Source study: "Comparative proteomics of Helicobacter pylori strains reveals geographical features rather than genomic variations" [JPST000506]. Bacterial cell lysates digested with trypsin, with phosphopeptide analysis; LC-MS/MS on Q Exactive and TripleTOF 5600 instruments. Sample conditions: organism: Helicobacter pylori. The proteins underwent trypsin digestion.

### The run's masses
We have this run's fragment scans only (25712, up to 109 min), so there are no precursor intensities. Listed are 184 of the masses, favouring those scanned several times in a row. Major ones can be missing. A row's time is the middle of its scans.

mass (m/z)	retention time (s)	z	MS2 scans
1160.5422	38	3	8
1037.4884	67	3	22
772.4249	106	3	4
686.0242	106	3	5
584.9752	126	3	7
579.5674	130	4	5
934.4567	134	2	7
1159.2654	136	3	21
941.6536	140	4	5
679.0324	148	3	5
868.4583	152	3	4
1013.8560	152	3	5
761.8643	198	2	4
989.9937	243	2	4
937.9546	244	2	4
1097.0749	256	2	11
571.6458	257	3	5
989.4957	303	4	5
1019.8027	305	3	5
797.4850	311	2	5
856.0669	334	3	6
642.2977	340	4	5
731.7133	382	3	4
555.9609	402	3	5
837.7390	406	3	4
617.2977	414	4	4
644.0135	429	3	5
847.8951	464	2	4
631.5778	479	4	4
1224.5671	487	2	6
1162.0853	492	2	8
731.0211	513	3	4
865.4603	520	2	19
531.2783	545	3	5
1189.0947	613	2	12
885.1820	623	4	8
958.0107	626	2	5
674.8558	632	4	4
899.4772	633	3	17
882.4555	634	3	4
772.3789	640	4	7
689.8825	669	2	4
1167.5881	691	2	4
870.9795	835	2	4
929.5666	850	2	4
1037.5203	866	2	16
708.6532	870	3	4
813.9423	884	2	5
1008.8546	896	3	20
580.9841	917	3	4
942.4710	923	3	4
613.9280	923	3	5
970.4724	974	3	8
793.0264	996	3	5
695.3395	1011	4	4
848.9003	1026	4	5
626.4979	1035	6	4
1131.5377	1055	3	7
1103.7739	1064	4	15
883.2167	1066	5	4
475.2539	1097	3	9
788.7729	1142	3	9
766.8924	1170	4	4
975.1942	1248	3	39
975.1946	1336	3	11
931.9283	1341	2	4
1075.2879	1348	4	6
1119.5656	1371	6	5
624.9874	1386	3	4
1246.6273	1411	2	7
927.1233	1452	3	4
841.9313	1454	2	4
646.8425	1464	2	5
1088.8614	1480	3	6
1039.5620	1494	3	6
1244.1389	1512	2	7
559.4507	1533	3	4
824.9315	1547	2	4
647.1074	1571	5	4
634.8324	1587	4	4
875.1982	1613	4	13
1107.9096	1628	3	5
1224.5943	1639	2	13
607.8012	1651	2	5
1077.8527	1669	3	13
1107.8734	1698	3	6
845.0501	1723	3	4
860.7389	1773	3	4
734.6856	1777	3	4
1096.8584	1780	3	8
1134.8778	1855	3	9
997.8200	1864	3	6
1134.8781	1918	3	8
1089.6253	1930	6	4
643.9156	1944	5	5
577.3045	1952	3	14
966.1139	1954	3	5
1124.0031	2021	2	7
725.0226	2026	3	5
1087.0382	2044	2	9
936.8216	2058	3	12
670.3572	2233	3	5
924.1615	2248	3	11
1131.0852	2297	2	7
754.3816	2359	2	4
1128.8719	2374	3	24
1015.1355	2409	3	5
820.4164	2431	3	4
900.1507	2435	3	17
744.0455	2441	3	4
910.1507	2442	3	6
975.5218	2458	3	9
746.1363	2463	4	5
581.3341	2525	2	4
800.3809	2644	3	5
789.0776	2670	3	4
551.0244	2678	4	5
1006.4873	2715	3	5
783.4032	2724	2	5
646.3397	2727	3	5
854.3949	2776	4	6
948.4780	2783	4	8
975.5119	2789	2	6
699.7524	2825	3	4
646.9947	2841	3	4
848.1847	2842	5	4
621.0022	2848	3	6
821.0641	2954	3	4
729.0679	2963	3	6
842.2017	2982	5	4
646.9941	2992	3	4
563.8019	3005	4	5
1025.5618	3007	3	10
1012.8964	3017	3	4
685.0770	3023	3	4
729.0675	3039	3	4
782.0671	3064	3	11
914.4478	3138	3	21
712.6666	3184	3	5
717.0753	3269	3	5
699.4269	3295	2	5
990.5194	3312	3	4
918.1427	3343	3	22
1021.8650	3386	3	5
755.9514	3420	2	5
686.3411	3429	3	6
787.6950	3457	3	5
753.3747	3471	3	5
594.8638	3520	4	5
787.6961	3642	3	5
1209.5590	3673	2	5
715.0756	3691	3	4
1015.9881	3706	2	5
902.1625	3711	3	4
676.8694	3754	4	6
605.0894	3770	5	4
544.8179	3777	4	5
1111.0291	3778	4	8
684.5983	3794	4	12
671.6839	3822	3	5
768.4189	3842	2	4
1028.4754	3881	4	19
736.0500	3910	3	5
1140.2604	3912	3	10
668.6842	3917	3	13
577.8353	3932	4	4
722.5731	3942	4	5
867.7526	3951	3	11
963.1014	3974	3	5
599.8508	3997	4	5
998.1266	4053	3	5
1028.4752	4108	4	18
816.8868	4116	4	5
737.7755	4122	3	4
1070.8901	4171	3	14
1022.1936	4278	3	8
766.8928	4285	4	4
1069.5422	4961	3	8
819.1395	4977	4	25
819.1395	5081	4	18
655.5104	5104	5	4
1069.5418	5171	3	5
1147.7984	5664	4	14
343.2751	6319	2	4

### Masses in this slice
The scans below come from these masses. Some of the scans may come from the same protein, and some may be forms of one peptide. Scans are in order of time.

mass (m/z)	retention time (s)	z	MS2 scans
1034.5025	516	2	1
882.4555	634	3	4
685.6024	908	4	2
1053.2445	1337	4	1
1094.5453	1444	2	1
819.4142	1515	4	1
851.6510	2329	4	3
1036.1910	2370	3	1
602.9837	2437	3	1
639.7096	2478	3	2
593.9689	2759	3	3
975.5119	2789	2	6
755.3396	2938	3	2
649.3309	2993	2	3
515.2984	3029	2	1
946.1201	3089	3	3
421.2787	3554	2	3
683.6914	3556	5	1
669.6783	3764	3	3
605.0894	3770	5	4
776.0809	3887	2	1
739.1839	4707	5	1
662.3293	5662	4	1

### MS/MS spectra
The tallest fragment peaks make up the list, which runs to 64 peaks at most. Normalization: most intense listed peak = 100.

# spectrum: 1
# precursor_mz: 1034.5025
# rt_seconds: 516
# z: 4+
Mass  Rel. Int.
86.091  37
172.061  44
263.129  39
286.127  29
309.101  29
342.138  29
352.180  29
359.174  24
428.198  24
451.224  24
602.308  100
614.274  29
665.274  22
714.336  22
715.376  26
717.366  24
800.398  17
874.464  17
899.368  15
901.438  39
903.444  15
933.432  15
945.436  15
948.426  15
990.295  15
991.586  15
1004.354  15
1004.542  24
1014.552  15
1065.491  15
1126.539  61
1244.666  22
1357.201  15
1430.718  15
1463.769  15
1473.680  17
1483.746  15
What each peak is:
717.37,y6
359.17,y6^2
715.38,b7
901.44,b9
451.22,b9^2
1430.72,b14
86.09,immonium L/I
Leading candidate: GESLATRVSN(deam)GMILNAIAKEC(cam)EGFLGGSADLAPSNNTQLK
P(correct): 35%
Close rivals: GESLATRVSNGMILNAIAKEC(cam)EGFLGGSADLAPSNNTQLK picked at isotope +1 15%; GESLATRVSNGMILN(deam)AIAKEC(cam)EGFLGGSADLAPSNNTQLK 5%
Deamidation and a 13C precursor both add about 1 Da.
Source protein: Transketolase (tkt, A0A7K1NYU6), if the peptide is right

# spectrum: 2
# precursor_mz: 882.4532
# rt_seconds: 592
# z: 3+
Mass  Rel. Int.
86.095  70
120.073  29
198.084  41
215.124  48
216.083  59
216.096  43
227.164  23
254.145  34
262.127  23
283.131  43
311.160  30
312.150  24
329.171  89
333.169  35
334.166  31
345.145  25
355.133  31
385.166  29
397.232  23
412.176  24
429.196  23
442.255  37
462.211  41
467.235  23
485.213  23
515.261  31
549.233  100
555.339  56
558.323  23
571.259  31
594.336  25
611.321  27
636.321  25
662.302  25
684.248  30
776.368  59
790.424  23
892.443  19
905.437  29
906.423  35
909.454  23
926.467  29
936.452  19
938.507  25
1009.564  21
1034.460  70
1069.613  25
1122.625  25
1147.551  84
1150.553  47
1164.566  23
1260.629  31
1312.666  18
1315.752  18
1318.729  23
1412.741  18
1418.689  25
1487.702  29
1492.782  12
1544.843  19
What each peak is:
262.13,y2
333.17,y3
776.37,y7
905.44,y8
1034.46,y9
1147.55,y10
1260.63,y11
216.10,b2
329.17,b3
442.26,b4
555.34,b5
1069.61,b10
198.08,b2-H2O
311.16,b3-H2O
312.15,b3-NH3
1122.63,b11-H2O
86.10,immonium L/I
Leading candidate: NTILILTSNVASGVLLEEDLSQADK picked at isotope +2
P(correct): 65%
Close rivals: NTILILTSN(deam)VASGVLLEEDLSQADK picked at isotope +1 20%
Deamidation and a 13C precursor both add about 1 Da.
Source protein: a variant or close relative of Chaperone protein ClpB (clpB, P71404)

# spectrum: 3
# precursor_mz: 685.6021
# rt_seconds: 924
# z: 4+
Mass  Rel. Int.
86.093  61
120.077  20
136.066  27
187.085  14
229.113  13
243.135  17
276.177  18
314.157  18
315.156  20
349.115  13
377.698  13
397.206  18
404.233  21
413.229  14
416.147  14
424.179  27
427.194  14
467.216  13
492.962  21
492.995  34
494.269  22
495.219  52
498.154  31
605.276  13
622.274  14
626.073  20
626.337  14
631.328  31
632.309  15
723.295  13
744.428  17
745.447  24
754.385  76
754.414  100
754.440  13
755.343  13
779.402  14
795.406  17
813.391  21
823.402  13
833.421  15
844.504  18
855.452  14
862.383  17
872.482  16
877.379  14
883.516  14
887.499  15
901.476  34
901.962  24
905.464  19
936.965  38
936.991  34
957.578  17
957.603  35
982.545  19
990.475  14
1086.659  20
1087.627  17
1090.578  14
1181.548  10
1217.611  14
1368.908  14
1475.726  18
What each peak is:
754.41,y6
377.70,y6^2
276.18,b2
723.30,b6
877.38,b8
990.48,b9
1475.73,b13
901.48,b16^2
936.99,b17^2
813.39,b8-CH4SO
120.08,a1
Leading candidate: FKGEM(ox)NPGITLRDLVNAIPYYAIK
P(correct): 90%
Source protein: Aconitate hydratase B (acnB, P56418)

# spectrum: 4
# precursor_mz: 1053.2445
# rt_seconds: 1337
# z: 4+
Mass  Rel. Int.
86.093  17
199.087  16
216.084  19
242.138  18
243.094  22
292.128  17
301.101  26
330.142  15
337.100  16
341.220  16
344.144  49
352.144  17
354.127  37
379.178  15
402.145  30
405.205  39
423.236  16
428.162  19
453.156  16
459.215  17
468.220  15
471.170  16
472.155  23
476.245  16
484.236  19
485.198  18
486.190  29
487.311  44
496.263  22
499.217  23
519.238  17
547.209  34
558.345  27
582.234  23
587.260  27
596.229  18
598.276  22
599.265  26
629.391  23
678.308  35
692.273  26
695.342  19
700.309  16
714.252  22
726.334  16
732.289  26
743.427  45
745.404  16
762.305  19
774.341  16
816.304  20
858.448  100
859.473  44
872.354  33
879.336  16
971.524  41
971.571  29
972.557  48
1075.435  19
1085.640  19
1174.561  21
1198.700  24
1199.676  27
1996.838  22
What each peak is: no ion series assigned
Leading candidate: unassigned

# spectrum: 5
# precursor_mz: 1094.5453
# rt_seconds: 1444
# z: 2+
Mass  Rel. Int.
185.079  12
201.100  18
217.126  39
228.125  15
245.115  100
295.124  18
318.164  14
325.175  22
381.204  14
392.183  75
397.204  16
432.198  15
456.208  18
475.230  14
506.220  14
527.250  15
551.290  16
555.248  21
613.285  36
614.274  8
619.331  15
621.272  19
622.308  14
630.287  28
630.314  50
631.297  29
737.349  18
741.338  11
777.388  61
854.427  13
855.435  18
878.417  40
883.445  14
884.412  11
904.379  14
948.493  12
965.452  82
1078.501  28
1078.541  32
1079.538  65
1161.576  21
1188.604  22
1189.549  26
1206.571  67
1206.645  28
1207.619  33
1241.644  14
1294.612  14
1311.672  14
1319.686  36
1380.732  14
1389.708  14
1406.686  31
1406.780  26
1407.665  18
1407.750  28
What each peak is:
630.31,y5
777.39,y6
878.42,y7
965.45,y8
1078.54,y9
1206.65,y10
1319.69,y11
1406.69,y12
228.13,b2
325.18,b3
619.33,b5
613.29,y5-NH3
1188.60,y10-H2O
1189.55,y10-NH3
1389.71,y12-NH3
456.21,internal-PTQE
555.25,internal-PFFY
Leading candidate: NLPFFYSLQLSTFPTQER
P(correct): 99%
Source protein: ABC transporter permease (C2842_03830, A0AAC8N258)

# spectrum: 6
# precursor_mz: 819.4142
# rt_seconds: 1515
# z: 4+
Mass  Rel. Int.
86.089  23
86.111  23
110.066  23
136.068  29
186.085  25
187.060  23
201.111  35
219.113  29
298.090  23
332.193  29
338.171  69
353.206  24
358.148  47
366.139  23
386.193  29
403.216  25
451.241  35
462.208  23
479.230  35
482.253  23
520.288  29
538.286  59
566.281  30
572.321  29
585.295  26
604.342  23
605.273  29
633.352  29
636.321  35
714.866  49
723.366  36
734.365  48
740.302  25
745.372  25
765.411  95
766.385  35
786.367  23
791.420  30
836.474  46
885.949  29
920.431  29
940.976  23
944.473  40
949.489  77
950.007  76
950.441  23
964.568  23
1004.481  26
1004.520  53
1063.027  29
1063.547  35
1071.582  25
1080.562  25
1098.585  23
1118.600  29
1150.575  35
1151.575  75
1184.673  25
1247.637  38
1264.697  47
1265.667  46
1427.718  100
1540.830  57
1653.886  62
What each peak is:
332.19,y3
403.22,y4
566.28,y5
734.37,y7
1004.52,y9
1151.58,y10
1264.70,y11
1427.72,y12
1540.83,y13
1653.89,y14
949.49,y16^2
633.35,y16^3
1063.03,y18^2
1098.59,y19^2
338.17,b3
538.29,b5
765.41,b7
836.47,b8
1150.58,b11
386.19,y4-NH3
940.98,y16-NH3^2
520.29,b5-H2O
1247.64,b12-NH3
745.37,b14-NH3^2
186.09,internal-NA
950.01,y16^2+i
1063.55,y18^2+i
Leading candidate: LSHLSLNAQDANLEDLLYLFNRPAYANAK
P(correct): 99%
Source protein: a variant or close relative of Outer membrane protein (HGK51_05195, A0ABD7CDV8)

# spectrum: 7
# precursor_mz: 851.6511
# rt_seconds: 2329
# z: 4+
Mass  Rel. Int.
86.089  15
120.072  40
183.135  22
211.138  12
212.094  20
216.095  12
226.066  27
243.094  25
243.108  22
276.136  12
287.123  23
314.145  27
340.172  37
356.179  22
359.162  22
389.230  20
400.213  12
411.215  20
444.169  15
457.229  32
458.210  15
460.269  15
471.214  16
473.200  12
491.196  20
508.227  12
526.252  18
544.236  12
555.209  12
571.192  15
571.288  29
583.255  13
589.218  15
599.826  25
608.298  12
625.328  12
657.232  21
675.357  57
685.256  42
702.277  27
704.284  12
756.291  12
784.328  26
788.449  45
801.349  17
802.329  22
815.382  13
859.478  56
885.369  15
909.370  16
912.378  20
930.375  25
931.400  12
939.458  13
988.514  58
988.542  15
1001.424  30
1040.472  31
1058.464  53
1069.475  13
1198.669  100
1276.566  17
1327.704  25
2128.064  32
What each peak is:
389.23,y3
460.27,y4
675.36,y6
788.45,y7
859.48,y8
988.54,y9
1198.67,y11
599.83,y11^2
1327.70,y12
243.11,b2
356.18,b3
457.23,b4
815.38,b8
1001.42,b10
1058.46,b11
1276.57,b13
571.29,y5-NH3
526.25,b5-H2O
625.33,b6-H2O
1040.47,b11-H2O
211.14,internal-PL
216.10,internal-SQ
276.14,internal-GFA
359.16,internal-PNF
400.21,internal-AISQ
411.22,internal-PLEA
Leading candidate: NQLTSVGDEGGFAPNFNNNVEPLEAISQAIEK picked at isotope +1
P(correct): 90%
Source protein: a variant or close relative of Enolase (eno, P48285)

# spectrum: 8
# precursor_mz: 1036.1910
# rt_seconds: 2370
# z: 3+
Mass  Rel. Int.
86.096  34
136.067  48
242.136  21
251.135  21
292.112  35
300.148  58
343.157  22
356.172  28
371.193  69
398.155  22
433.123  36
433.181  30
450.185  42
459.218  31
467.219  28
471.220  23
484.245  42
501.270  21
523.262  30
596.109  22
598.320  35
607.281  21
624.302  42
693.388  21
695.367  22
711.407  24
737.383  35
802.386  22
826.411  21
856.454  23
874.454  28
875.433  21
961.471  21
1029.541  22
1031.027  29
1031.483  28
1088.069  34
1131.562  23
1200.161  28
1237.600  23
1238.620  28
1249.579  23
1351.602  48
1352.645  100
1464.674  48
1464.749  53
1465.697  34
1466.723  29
What each peak is:
523.26,y4
624.30,y5
737.38,y6
874.45,y7
961.47,y8
1237.60,y10
1351.60,y11
1464.75,y12
1031.03,y17^2
1466.72,b26^2
343.16,y3-NH3
607.28,y5-NH3
856.45,y7-H2O
802.39,b8-H2O
1029.54,b10-NH3
300.15,internal-DIA
484.25,internal-INQQ
86.10,immonium L/I
1238.62,y10+i
Leading candidate: TDIAGAYQIINQQLLLNEFSHLTYANR
P(correct): 90%
Source protein: DUF2156 domain-containing protein (B0X69_06850, A0A3N5D827)

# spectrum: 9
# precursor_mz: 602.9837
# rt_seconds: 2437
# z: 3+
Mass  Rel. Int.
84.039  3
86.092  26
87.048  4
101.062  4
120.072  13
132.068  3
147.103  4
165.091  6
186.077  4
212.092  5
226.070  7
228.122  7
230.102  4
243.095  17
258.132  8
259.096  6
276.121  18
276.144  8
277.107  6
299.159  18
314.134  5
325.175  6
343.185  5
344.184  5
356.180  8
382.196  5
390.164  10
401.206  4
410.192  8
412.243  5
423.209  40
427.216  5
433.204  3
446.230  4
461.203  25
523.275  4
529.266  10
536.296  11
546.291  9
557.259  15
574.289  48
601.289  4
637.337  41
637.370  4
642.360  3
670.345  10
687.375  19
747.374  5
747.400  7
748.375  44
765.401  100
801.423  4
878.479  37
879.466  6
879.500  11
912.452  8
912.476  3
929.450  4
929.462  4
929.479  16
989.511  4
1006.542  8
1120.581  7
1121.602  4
What each peak is:
765.40,y7
878.48,y8
1120.58,y10
574.29,b5
687.38,b6
344.18,b6^2
929.48,b8
747.37,y7-H2O
748.38,y7-NH3
989.51,y9-H2O
557.26,b5-NH3
670.35,b6-NH3
912.48,b8-NH3
1121.60,b10-H2O
546.29,a5
314.13,internal-PES
427.22,internal-LPES
Leading candidate: KEQTSILELPESASFK
P(correct): 90%
Source protein: Type III restriction enzyme R protein (HP_1371, O25923)

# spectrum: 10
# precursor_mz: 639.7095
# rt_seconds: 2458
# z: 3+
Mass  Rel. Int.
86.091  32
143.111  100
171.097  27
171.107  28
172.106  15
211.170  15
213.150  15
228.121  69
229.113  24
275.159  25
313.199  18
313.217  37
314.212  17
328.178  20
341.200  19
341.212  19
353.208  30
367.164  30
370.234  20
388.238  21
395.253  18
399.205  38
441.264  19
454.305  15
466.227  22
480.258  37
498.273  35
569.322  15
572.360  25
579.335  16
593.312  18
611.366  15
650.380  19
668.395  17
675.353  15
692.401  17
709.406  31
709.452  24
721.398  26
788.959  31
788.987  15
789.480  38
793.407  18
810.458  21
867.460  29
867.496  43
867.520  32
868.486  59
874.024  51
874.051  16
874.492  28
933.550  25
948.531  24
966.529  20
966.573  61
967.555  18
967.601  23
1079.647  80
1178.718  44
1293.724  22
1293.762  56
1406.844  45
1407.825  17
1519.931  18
What each peak is:
275.16,y3
388.24,y4
572.36,y6
709.45,y7
810.46,y8
867.50,y9
1406.84,y14
1519.93,y15
788.99,y16^2
874.02,y18^2
171.11,b2
341.21,b4
692.40,y7-NH3
313.22,a4
1407.83,y14+i
Leading candidate: AVGLGLVDVLIGTHAILGAK
P(correct): 90%
Source protein: Transcription-repair-coupling factor (mfd, A0A7Z6X772)

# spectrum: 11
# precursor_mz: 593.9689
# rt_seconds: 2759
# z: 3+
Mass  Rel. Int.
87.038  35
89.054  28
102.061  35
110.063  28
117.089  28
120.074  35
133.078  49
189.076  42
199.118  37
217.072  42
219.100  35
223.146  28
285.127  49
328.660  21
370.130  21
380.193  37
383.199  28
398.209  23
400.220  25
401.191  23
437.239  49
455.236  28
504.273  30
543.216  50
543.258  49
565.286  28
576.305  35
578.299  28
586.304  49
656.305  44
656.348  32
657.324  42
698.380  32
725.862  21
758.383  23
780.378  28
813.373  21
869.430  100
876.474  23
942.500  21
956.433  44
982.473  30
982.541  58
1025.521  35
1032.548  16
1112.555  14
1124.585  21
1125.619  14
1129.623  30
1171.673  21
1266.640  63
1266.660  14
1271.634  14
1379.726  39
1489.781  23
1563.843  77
What each peak is:
543.26,y4
656.35,y5
328.66,y5^2
869.43,y8
982.54,y9
1129.62,y10
565.29,y10^2
1266.66,y11
1379.73,y12
725.86,y13^2
1563.84,y14
217.07,b2
401.19,b4
1025.52,b10
1124.59,b11
398.21,y7-NH3^2
1112.56,y10-NH3
383.20,b4-H2O
780.38,b7-H2O
504.27,b10-H2O^2
455.24,internal-HFLG
Leading candidate: SELALHFLGGVLC(cam)HAR
P(correct): 99%
Source protein: a variant or close relative of Glutamine synthetase (glnA, P94845)

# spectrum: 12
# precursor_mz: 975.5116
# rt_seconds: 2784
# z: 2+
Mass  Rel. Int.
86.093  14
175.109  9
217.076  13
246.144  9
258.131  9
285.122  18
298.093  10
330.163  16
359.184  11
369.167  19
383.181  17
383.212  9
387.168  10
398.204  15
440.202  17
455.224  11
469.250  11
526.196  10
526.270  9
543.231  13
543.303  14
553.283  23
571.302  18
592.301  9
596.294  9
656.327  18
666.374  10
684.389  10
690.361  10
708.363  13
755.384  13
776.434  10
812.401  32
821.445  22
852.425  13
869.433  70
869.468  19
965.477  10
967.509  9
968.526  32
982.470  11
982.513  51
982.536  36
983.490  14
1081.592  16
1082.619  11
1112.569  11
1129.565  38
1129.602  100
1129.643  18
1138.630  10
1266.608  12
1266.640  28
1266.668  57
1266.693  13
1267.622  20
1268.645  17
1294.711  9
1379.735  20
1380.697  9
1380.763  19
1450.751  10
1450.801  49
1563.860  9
Compared with scan 11, this peptide measures about 170.12 Da heavier. Shared peaks include that scan's y8, y9, y10, y11, y12 and y14. Moved by the same mass: scan 11's b4 to 571.30 (b6 here), b11 to 1294.71 (b13 here).
What each peak is:
383.21,y3
543.23,y4
656.33,y5
755.38,y6
812.40,y7
869.43,y8
982.54,y9
1129.60,y10
1266.64,y11
1379.74,y12
690.36,y12^2
1450.75,y13
1563.86,y14
571.30,b6
684.39,b7
821.45,b8
968.53,b9
1081.59,b10
1138.63,b11
1294.71,b13
526.20,y4-NH3
852.43,y8-NH3
965.48,y9-NH3
1112.57,y10-NH3
369.17,b4-H2O
553.28,b6-H2O
666.37,b7-H2O
543.30,a6
1266.69,a13
217.08,internal-SE
298.09,internal-C(cam)H
330.16,internal-LSE
469.25,internal-ALHF
86.09,immonium L/I
1267.62,y11+i
1268.65,y11+2i
Leading candidate: GLSELALHFLGGVLC(cam)HAR
P(correct): 99%
Source protein: a variant or close relative of Glutamine synthetase (glnA, P94845)

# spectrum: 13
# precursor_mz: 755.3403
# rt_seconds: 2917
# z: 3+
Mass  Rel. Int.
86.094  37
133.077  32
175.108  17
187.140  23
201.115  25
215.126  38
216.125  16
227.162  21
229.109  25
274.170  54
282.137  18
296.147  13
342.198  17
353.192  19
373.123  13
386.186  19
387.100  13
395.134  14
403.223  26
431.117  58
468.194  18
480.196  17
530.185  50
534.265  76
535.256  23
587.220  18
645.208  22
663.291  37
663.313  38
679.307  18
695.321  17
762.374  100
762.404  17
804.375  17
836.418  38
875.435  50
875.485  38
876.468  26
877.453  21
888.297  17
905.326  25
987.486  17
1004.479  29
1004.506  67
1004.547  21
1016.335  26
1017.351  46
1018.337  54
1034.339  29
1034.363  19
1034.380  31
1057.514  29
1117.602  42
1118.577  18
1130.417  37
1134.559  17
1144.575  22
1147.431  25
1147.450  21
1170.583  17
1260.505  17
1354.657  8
What each peak is:
403.22,y3
534.27,y4
663.31,y5
762.37,y6
875.49,y7
1004.51,y8
1117.60,y9
905.33,b7
1034.38,b8
1147.45,b9
1260.51,b10
386.19,y3-NH3
987.49,y8-NH3
431.12,b3-NH3
530.19,b4-NH3
645.21,b5-NH3
888.30,b7-NH3
1016.34,b8-H2O
1017.35,b8-NH3
1130.42,b9-NH3
342.20,internal-ELV
86.09,immonium L/I
1018.34,b8-NH3+i
Leading candidate: QD(cam)M(ox)VDDQELLELVEMEVR
P(correct): 50%
Close rivals: QDM(ox)VD(cam)DQELLELVEMEVR 10%; QDM(ox)VDD(cam)QELLELVEMEVR 10%
These differ only in where the modification sits.
Source protein: Elongation factor Tu (tuf, P56003), if the peptide is right

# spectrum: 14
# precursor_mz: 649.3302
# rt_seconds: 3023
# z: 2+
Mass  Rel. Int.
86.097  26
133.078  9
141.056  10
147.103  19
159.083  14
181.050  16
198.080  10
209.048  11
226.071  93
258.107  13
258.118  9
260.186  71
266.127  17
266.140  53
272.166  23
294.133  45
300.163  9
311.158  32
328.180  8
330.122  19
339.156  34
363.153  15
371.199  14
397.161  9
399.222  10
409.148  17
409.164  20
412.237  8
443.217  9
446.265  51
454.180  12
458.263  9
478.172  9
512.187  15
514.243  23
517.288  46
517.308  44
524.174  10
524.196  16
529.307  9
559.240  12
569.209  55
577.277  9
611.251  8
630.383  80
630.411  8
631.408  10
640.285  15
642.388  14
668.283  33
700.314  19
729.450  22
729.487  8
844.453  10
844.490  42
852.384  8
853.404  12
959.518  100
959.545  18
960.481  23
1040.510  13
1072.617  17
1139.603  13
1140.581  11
What each peak is: no ion series assigned
Leading candidate: none found

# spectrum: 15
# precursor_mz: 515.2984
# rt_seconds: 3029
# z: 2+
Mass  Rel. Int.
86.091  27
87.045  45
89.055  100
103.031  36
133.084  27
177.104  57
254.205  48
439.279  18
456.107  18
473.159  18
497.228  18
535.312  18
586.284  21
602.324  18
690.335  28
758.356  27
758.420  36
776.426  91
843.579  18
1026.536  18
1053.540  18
What each peak is: no ion series assigned
Leading candidate: none found

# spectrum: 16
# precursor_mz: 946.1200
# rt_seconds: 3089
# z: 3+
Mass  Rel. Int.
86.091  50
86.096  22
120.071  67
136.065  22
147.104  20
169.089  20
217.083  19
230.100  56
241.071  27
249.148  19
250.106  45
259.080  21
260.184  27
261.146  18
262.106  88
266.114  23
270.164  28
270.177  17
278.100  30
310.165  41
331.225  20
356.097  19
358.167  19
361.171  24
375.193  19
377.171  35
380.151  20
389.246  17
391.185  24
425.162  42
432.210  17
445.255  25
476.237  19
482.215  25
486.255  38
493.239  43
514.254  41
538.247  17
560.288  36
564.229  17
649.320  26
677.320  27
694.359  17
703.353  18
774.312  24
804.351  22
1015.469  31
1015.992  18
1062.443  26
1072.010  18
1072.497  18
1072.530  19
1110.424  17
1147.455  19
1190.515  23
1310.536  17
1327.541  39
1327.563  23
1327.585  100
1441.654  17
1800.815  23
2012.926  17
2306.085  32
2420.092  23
What each peak is:
331.23,y3
1062.44,y9
1190.52,y10
1327.59,y11
1800.82,y15
1015.47,y17^2
1072.01,y18^2
2306.09,y19
2420.09,y20
270.18,b3
694.36,b6
1310.54,y11-NH3
2012.93,y17-NH3
514.25,b5-NH3
677.32,b6-NH3
86.10,immonium L/I
1072.50,y18^2+i
1072.53,y18^2+i
Leading candidate: VGIFNYITQFVNIHQDEEDENALK
P(correct): 90%
Source protein: a variant or close relative of L-glutamate gamma-semialdehyde dehydrogenase (F7218_02085, A0A7K1NZN3)

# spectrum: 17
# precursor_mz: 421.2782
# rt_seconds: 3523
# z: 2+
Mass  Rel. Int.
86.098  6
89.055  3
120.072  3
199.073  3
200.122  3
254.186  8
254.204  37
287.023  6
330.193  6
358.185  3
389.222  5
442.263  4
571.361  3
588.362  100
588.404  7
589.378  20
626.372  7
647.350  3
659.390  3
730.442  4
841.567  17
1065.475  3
What each peak is:
588.40,y5
571.36,y5-NH3
841.57,prec
86.10,immonium L/I
Leading candidate: RPISKLK
P(correct): 60%
Source protein: Cag pathogenicity island protein (C2842_02785, A0AAC8MZZ8), if the peptide is right

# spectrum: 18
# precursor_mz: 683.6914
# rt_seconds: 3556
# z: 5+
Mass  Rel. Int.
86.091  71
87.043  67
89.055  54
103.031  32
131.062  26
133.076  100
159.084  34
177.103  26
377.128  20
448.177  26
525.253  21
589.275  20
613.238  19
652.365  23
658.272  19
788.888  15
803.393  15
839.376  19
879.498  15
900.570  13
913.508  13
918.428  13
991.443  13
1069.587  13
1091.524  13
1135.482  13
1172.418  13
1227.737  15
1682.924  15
What each peak is: no ion series assigned
Leading candidate: not identified

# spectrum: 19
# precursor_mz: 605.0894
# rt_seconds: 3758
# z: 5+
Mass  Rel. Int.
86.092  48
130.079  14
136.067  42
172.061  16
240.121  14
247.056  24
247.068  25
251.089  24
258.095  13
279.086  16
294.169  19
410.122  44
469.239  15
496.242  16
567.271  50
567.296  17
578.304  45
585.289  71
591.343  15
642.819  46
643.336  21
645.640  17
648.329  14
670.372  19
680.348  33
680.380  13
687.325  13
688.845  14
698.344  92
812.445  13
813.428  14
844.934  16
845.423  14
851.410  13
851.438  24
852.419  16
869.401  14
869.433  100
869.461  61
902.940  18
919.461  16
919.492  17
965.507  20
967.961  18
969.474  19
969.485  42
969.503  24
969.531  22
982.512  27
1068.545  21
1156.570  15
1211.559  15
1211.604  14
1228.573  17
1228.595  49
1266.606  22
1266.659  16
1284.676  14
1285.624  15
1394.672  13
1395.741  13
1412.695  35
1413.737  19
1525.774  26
What each peak is:
294.17,y2
591.34,y5
585.29,b5
812.45,b7
869.46,b8
982.51,b9
1228.60,b11
1156.57,y10-NH3
578.30,y10-H2O^2
1068.55,y18-NH3^2
496.24,b4-H2O
567.30,b5-H2O
680.38,b6-H2O
851.44,b8-H2O
852.42,b8-NH3
965.51,b9-NH3
1211.56,b11-NH3
687.33,b12-H2O^2
Leading candidate: ELRDALNGIMDYLQESVGTH(cam)MPSIFK
P(correct): 20%
Close rivals: ELRDALNGIMD(cam)YLQESVGTHMPSIFK 10%
These differ only in where the modification sits.
Source protein: Chemotaxis protein (BIZ48_07255, A0A1Q9JBZ6), if the peptide is right

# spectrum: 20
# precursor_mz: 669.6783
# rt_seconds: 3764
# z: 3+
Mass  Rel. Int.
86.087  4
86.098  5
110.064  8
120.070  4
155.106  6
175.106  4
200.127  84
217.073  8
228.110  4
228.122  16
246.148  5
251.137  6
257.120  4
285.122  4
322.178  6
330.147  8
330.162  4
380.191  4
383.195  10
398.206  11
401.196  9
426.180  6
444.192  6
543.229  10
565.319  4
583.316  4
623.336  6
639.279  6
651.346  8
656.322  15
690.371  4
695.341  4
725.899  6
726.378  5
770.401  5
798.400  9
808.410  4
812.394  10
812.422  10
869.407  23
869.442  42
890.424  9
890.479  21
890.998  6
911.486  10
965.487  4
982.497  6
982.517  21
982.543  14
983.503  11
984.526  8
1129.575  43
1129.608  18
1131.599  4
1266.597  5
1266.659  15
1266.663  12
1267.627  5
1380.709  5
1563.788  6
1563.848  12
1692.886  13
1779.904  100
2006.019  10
Compared with scan 12, the neutral mass is about 57.00 Da heavier. Shared peaks include scan 12's y4, y5, y8, y9, y10, y11, y12^2 and y14.
What each peak is:
246.15,y2
543.23,y4
656.32,y5
812.42,y7
869.44,y8
982.52,y9
1129.61,y10
565.32,y10^2
1266.66,y11
690.37,y12^2
725.90,y13^2
1563.85,y14
1692.89,y15
1779.90,y16
890.48,y16^2
444.19,b4
639.28,y5-NH3
398.21,y7-NH3^2
965.49,y9-NH3
330.16,internal-LSE
401.20,internal-SELA
86.10,immonium L/I
983.50,y9+i
Leading candidate: (cam)-GLSELALHFLGGVLC(cam)HAR
P(correct): 65%
Source protein: a variant or close relative of Glutamine synthetase (glnA, P94845), if the peptide is right

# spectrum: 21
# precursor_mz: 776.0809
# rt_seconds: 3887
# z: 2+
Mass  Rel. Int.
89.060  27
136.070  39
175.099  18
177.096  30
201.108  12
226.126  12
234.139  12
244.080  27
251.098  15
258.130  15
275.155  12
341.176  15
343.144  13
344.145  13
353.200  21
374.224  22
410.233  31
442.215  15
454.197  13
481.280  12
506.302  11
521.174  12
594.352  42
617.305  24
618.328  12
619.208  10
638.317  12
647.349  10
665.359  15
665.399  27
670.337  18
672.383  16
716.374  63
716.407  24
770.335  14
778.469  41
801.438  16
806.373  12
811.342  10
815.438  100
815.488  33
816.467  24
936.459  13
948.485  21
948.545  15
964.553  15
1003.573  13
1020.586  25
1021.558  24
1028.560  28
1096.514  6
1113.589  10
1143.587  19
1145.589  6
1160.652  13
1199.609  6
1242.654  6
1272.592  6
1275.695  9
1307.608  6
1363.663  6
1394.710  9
What each peak is: no ion series assigned
Leading candidate: no reliable match
Some peaks fit a peptide that may have been co-isolated: APLAQIAINAGYDGGVVVNEVQK/3 at m/z 776.07, with b5 481.28, b6 594.35, b7 665.40, b11 1020.59, y10 1028.56, y11 1143.59

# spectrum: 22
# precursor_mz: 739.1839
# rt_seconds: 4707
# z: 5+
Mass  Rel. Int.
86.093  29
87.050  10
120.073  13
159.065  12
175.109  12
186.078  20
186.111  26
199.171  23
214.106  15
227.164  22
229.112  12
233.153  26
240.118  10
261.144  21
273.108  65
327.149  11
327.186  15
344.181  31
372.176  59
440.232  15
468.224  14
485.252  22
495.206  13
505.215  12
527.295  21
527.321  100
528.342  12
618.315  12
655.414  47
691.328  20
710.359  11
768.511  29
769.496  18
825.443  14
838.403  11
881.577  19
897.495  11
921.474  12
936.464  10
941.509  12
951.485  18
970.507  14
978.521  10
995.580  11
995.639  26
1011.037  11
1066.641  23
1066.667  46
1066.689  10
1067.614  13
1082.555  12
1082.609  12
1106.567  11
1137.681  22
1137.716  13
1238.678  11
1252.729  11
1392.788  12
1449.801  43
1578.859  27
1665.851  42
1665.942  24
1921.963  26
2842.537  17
What each peak is:
527.32,y5
655.41,y6
768.51,y7
881.58,y8
995.64,y9
1066.67,y10
1137.72,y11
1252.73,y12
921.47,y19^2
273.11,b3
372.18,b4
485.25,b5
1082.56,y23-H2O^2
468.22,b5-NH3
86.09,immonium L/I
Leading candidate: SANVILFIDEIH(cam)TIVGAGASEGGMDAANILKPALAR
P(correct): 15%
Close rivals: SANVILFIDEIHTIVGAGASE(cam)GGMDAANILKPALAR 10%
These differ only in where the modification sits.
Source protein: Chaperone protein ClpB (clpB, P71404), if the peptide is right

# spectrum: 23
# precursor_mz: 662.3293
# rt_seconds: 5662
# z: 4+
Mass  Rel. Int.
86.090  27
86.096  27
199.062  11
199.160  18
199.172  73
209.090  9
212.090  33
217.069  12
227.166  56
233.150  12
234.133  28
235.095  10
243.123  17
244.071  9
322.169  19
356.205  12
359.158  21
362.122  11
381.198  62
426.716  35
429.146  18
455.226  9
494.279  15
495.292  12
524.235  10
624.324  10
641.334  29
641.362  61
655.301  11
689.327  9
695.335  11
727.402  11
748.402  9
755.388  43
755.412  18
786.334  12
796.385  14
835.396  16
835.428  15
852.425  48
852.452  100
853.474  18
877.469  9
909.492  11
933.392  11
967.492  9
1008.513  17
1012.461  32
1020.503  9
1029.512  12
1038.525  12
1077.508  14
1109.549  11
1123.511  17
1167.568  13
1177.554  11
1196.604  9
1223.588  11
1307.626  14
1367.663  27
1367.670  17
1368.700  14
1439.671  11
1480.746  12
What each peak is:
234.13,y2
381.20,y3
494.28,y4
641.36,y5
755.41,y6
852.45,y7
426.72,y7^2
227.17,b2
356.21,b3
933.39,b8
1367.67,b12
1480.75,b13
624.32,y5-NH3
835.43,y7-NH3
1077.51,y9-H2O
1029.51,y18-NH3^2
655.30,b6-H2O
786.33,b7-H2O
199.17,a2
359.16,internal-PNF
86.10,immonium L/I
Leading candidate: LLESETMELLHAIAENPNFLFSK
P(correct): 90%
Source protein: CAG pathogenicity island protein 13 (cagS, P97227)

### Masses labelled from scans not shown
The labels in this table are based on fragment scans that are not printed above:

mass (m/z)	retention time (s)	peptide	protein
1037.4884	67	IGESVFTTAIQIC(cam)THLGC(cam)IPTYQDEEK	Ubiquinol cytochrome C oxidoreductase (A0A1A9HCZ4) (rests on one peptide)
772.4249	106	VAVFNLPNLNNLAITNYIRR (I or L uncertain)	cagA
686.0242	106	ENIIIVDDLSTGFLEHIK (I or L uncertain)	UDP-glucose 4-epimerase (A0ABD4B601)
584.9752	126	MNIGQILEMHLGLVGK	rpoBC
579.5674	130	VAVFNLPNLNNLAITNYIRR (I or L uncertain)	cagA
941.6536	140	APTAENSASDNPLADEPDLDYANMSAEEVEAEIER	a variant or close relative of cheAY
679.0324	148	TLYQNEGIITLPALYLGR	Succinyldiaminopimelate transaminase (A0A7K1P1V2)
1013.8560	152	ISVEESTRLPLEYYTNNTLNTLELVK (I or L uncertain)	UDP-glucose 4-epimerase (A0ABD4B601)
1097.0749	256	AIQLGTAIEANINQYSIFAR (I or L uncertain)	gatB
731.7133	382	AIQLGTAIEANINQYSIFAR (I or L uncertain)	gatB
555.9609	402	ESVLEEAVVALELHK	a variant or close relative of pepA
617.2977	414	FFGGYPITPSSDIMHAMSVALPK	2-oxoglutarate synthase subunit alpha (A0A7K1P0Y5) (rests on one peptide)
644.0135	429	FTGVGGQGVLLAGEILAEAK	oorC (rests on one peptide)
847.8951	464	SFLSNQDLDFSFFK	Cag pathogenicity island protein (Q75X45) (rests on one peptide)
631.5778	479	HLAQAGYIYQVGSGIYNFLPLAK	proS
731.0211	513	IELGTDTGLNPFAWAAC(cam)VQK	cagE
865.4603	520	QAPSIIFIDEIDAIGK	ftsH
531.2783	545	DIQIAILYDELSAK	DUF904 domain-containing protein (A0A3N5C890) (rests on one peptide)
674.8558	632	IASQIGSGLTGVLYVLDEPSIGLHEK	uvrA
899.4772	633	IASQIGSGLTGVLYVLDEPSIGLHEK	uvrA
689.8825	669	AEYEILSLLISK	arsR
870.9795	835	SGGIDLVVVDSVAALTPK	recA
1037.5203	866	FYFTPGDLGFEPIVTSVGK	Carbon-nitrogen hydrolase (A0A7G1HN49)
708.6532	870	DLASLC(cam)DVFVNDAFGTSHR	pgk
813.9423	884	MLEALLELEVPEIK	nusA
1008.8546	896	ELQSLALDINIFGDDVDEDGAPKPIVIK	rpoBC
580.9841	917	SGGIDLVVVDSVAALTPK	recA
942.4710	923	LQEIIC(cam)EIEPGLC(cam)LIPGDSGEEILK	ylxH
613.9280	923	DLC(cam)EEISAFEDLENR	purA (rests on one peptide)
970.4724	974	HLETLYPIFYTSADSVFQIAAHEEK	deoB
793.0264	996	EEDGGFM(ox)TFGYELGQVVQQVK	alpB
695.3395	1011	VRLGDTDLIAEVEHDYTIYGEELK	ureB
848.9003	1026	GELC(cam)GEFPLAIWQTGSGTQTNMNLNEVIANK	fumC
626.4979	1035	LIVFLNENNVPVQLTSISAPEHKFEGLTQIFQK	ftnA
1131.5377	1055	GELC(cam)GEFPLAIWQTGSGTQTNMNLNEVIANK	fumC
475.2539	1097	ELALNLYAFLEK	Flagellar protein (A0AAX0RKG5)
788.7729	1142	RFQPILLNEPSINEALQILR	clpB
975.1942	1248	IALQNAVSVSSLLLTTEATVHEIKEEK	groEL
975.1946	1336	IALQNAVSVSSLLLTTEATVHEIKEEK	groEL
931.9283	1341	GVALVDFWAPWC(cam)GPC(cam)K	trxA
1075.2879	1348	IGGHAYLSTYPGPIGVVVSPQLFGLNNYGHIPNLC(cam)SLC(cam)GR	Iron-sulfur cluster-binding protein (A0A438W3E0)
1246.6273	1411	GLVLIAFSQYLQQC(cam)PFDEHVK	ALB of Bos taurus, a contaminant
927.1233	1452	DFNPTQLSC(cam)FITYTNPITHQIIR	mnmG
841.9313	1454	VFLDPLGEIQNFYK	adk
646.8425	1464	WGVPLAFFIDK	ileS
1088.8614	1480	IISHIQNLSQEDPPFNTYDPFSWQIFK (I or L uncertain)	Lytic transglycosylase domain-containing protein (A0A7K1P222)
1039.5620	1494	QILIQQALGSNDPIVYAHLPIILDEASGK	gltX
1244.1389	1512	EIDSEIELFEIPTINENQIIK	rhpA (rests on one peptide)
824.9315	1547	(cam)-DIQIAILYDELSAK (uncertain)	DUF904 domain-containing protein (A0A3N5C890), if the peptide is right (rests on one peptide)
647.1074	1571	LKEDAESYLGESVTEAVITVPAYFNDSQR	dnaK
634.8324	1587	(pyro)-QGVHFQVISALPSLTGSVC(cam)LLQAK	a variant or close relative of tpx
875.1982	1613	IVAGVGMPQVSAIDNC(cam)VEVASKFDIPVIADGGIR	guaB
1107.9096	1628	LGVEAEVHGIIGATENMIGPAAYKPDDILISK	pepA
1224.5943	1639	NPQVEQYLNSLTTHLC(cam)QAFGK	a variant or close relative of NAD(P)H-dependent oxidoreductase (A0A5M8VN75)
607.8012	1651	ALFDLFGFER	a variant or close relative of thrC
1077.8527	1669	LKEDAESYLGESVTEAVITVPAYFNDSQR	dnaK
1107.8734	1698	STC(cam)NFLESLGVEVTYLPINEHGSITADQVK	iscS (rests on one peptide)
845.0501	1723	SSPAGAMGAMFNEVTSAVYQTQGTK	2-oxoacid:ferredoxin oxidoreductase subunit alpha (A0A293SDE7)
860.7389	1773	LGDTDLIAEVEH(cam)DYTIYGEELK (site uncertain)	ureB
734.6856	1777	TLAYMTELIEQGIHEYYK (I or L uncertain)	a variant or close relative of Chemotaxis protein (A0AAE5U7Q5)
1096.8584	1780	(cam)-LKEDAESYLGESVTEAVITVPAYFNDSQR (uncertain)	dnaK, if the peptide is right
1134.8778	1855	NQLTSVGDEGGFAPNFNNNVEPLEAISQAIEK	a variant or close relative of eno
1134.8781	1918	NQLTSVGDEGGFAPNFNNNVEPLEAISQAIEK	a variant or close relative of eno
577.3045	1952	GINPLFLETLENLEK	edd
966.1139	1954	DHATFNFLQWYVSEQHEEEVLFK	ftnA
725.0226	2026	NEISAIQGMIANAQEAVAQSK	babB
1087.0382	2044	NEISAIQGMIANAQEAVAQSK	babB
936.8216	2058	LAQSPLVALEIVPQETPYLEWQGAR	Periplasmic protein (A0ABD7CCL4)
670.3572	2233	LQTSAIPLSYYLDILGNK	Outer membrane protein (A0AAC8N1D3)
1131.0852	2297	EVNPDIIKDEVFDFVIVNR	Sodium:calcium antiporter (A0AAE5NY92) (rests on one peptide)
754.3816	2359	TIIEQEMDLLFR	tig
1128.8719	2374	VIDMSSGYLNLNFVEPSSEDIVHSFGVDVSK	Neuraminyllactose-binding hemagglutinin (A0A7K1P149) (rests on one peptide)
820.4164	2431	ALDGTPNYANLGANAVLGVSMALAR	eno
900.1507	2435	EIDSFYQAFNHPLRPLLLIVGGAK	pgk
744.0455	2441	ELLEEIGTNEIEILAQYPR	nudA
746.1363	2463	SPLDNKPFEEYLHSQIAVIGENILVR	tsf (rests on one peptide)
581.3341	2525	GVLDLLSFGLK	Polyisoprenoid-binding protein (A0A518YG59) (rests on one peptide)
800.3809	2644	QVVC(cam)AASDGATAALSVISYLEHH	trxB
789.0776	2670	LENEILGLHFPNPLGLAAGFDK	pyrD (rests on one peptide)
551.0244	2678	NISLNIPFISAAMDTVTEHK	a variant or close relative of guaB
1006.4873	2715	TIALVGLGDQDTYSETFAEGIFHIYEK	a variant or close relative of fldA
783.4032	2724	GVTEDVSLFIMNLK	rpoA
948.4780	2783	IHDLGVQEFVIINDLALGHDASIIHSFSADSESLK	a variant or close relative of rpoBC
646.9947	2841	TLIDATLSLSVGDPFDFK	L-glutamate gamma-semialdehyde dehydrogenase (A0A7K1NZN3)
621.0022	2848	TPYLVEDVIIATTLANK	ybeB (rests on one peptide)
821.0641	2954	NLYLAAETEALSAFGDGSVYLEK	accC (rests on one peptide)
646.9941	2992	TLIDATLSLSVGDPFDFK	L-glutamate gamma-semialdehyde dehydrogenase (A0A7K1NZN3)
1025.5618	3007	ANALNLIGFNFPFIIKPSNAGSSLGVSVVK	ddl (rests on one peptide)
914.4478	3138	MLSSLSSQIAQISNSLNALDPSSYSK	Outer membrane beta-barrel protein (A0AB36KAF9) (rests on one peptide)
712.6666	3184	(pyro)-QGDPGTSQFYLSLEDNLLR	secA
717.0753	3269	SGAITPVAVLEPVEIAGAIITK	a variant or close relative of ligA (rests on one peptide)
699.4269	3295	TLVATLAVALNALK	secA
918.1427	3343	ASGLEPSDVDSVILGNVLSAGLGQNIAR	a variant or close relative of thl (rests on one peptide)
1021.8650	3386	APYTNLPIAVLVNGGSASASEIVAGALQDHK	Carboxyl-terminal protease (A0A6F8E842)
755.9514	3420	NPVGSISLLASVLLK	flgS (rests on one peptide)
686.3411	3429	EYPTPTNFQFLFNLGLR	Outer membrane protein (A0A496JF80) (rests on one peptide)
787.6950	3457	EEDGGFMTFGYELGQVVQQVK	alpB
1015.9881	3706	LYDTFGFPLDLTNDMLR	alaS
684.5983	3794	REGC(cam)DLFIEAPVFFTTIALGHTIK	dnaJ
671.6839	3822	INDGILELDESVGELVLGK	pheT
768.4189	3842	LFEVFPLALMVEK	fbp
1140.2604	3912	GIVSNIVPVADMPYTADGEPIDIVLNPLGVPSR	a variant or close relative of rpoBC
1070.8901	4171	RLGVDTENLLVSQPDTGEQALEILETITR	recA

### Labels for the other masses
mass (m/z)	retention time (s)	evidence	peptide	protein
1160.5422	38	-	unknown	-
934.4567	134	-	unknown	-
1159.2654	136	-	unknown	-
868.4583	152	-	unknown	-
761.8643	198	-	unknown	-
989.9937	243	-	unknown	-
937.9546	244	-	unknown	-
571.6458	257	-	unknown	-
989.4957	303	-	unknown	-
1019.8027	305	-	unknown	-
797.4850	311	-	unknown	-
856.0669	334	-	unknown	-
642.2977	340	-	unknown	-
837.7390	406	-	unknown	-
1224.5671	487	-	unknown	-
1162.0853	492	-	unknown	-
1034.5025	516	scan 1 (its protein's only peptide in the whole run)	GESLATRVSN(deam)GMILNAIAKEC(cam)EGFLGGSADLAPSNNTQLK (only a guess)	tkt, if the peptide is right (rests on one peptide)
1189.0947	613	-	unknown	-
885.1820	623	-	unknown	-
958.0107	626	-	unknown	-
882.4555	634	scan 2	NTILILTSNVASGVLLEEDLSQADK picked at isotope +2 (uncertain)	a variant or close relative of clpB
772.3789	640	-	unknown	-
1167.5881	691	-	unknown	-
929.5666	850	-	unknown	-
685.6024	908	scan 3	FKGEM(ox)NPGITLRDLVNAIPYYAIK	acnB
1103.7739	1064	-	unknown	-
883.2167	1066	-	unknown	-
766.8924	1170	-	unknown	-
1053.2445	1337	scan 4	unknown	-
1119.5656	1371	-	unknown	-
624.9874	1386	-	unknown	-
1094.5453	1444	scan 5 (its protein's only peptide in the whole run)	NLPFFYSLQLSTFPTQER	ABC transporter permease (A0AAC8N258) (rests on one peptide)
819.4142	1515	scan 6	LSHLSLNAQDANLEDLLYLFNRPAYANAK	a variant or close relative of Outer membrane protein (A0ABD7CDV8)
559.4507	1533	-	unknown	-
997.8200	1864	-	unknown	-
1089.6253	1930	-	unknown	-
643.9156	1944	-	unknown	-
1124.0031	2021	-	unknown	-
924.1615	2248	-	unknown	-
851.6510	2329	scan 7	NQLTSVGDEGGFAPNFNNNVEPLEAISQAIEK picked at isotope +1	a variant or close relative of eno
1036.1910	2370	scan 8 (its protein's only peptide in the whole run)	TDIAGAYQIINQQLLLNEFSHLTYANR	DUF2156 domain-containing protein (A0A3N5D827) (rests on one peptide)
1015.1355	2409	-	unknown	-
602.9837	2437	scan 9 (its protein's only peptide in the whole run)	KEQTSILELPESASFK	Type III restriction enzyme R protein (O25923) (rests on one peptide)
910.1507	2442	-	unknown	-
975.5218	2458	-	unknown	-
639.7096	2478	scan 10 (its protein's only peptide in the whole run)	AVGLGLVDVLIGTHAILGAK	mfd (rests on one peptide)
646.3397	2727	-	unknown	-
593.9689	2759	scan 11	SELALHFLGGVLC(cam)HAR	a variant or close relative of glnA
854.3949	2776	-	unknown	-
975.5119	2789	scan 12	GLSELALHFLGGVLC(cam)HAR	a variant or close relative of glnA
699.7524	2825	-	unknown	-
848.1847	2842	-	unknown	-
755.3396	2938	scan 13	QD(cam)M(ox)VDDQELLELVEMEVR (uncertain)	tuf, if the peptide is right
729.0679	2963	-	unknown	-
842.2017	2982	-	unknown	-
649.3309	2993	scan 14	unknown	-
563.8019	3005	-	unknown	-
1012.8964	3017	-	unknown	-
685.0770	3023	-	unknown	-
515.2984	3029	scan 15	unknown	-
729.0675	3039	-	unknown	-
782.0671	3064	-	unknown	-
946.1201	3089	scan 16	VGIFNYITQFVNIHQDEEDENALK	a variant or close relative of L-glutamate gamma-semialdehyde dehydrogenase (A0A7K1NZN3)
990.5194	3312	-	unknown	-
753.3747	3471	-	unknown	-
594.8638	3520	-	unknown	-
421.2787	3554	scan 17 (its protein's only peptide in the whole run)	RPISKLK (uncertain)	Cag pathogenicity island protein (A0AAC8MZZ8), if the peptide is right (rests on one peptide)
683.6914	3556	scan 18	unknown	-
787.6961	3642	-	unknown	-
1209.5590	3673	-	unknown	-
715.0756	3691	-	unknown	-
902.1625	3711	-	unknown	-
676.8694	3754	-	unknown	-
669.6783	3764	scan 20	(cam)-GLSELALHFLGGVLC(cam)HAR (uncertain)	a variant or close relative of glnA, if the peptide is right
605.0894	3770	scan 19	ELRDALNGIMDYLQESVGTH(cam)MPSIFK (only a guess)	Chemotaxis protein (A0A1Q9JBZ6), if the peptide is right
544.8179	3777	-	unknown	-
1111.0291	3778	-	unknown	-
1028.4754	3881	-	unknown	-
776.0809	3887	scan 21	unknown	-
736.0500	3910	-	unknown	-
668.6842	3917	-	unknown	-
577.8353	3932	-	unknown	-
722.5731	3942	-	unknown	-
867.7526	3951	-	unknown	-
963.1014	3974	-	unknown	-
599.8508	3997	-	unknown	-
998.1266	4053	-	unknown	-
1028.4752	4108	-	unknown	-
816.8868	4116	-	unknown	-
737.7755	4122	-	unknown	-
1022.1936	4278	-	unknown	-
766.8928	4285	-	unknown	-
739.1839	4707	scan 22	SANVILFIDEIH(cam)TIVGAGASEGGMDAANILKPALAR (only a guess)	clpB, if the peptide is right
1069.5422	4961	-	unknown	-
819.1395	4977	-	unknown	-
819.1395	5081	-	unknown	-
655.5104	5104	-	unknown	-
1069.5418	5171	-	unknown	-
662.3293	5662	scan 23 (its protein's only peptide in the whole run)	LLESETMELLHAIAENPNFLFSK	cagS (rests on one peptide)
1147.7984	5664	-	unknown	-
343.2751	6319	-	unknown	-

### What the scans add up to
- Scans 11 and 12: 2 peptides of Glutamine synthetase (glnA, P94845) or of its close relatives. Scan 20 may belong here too.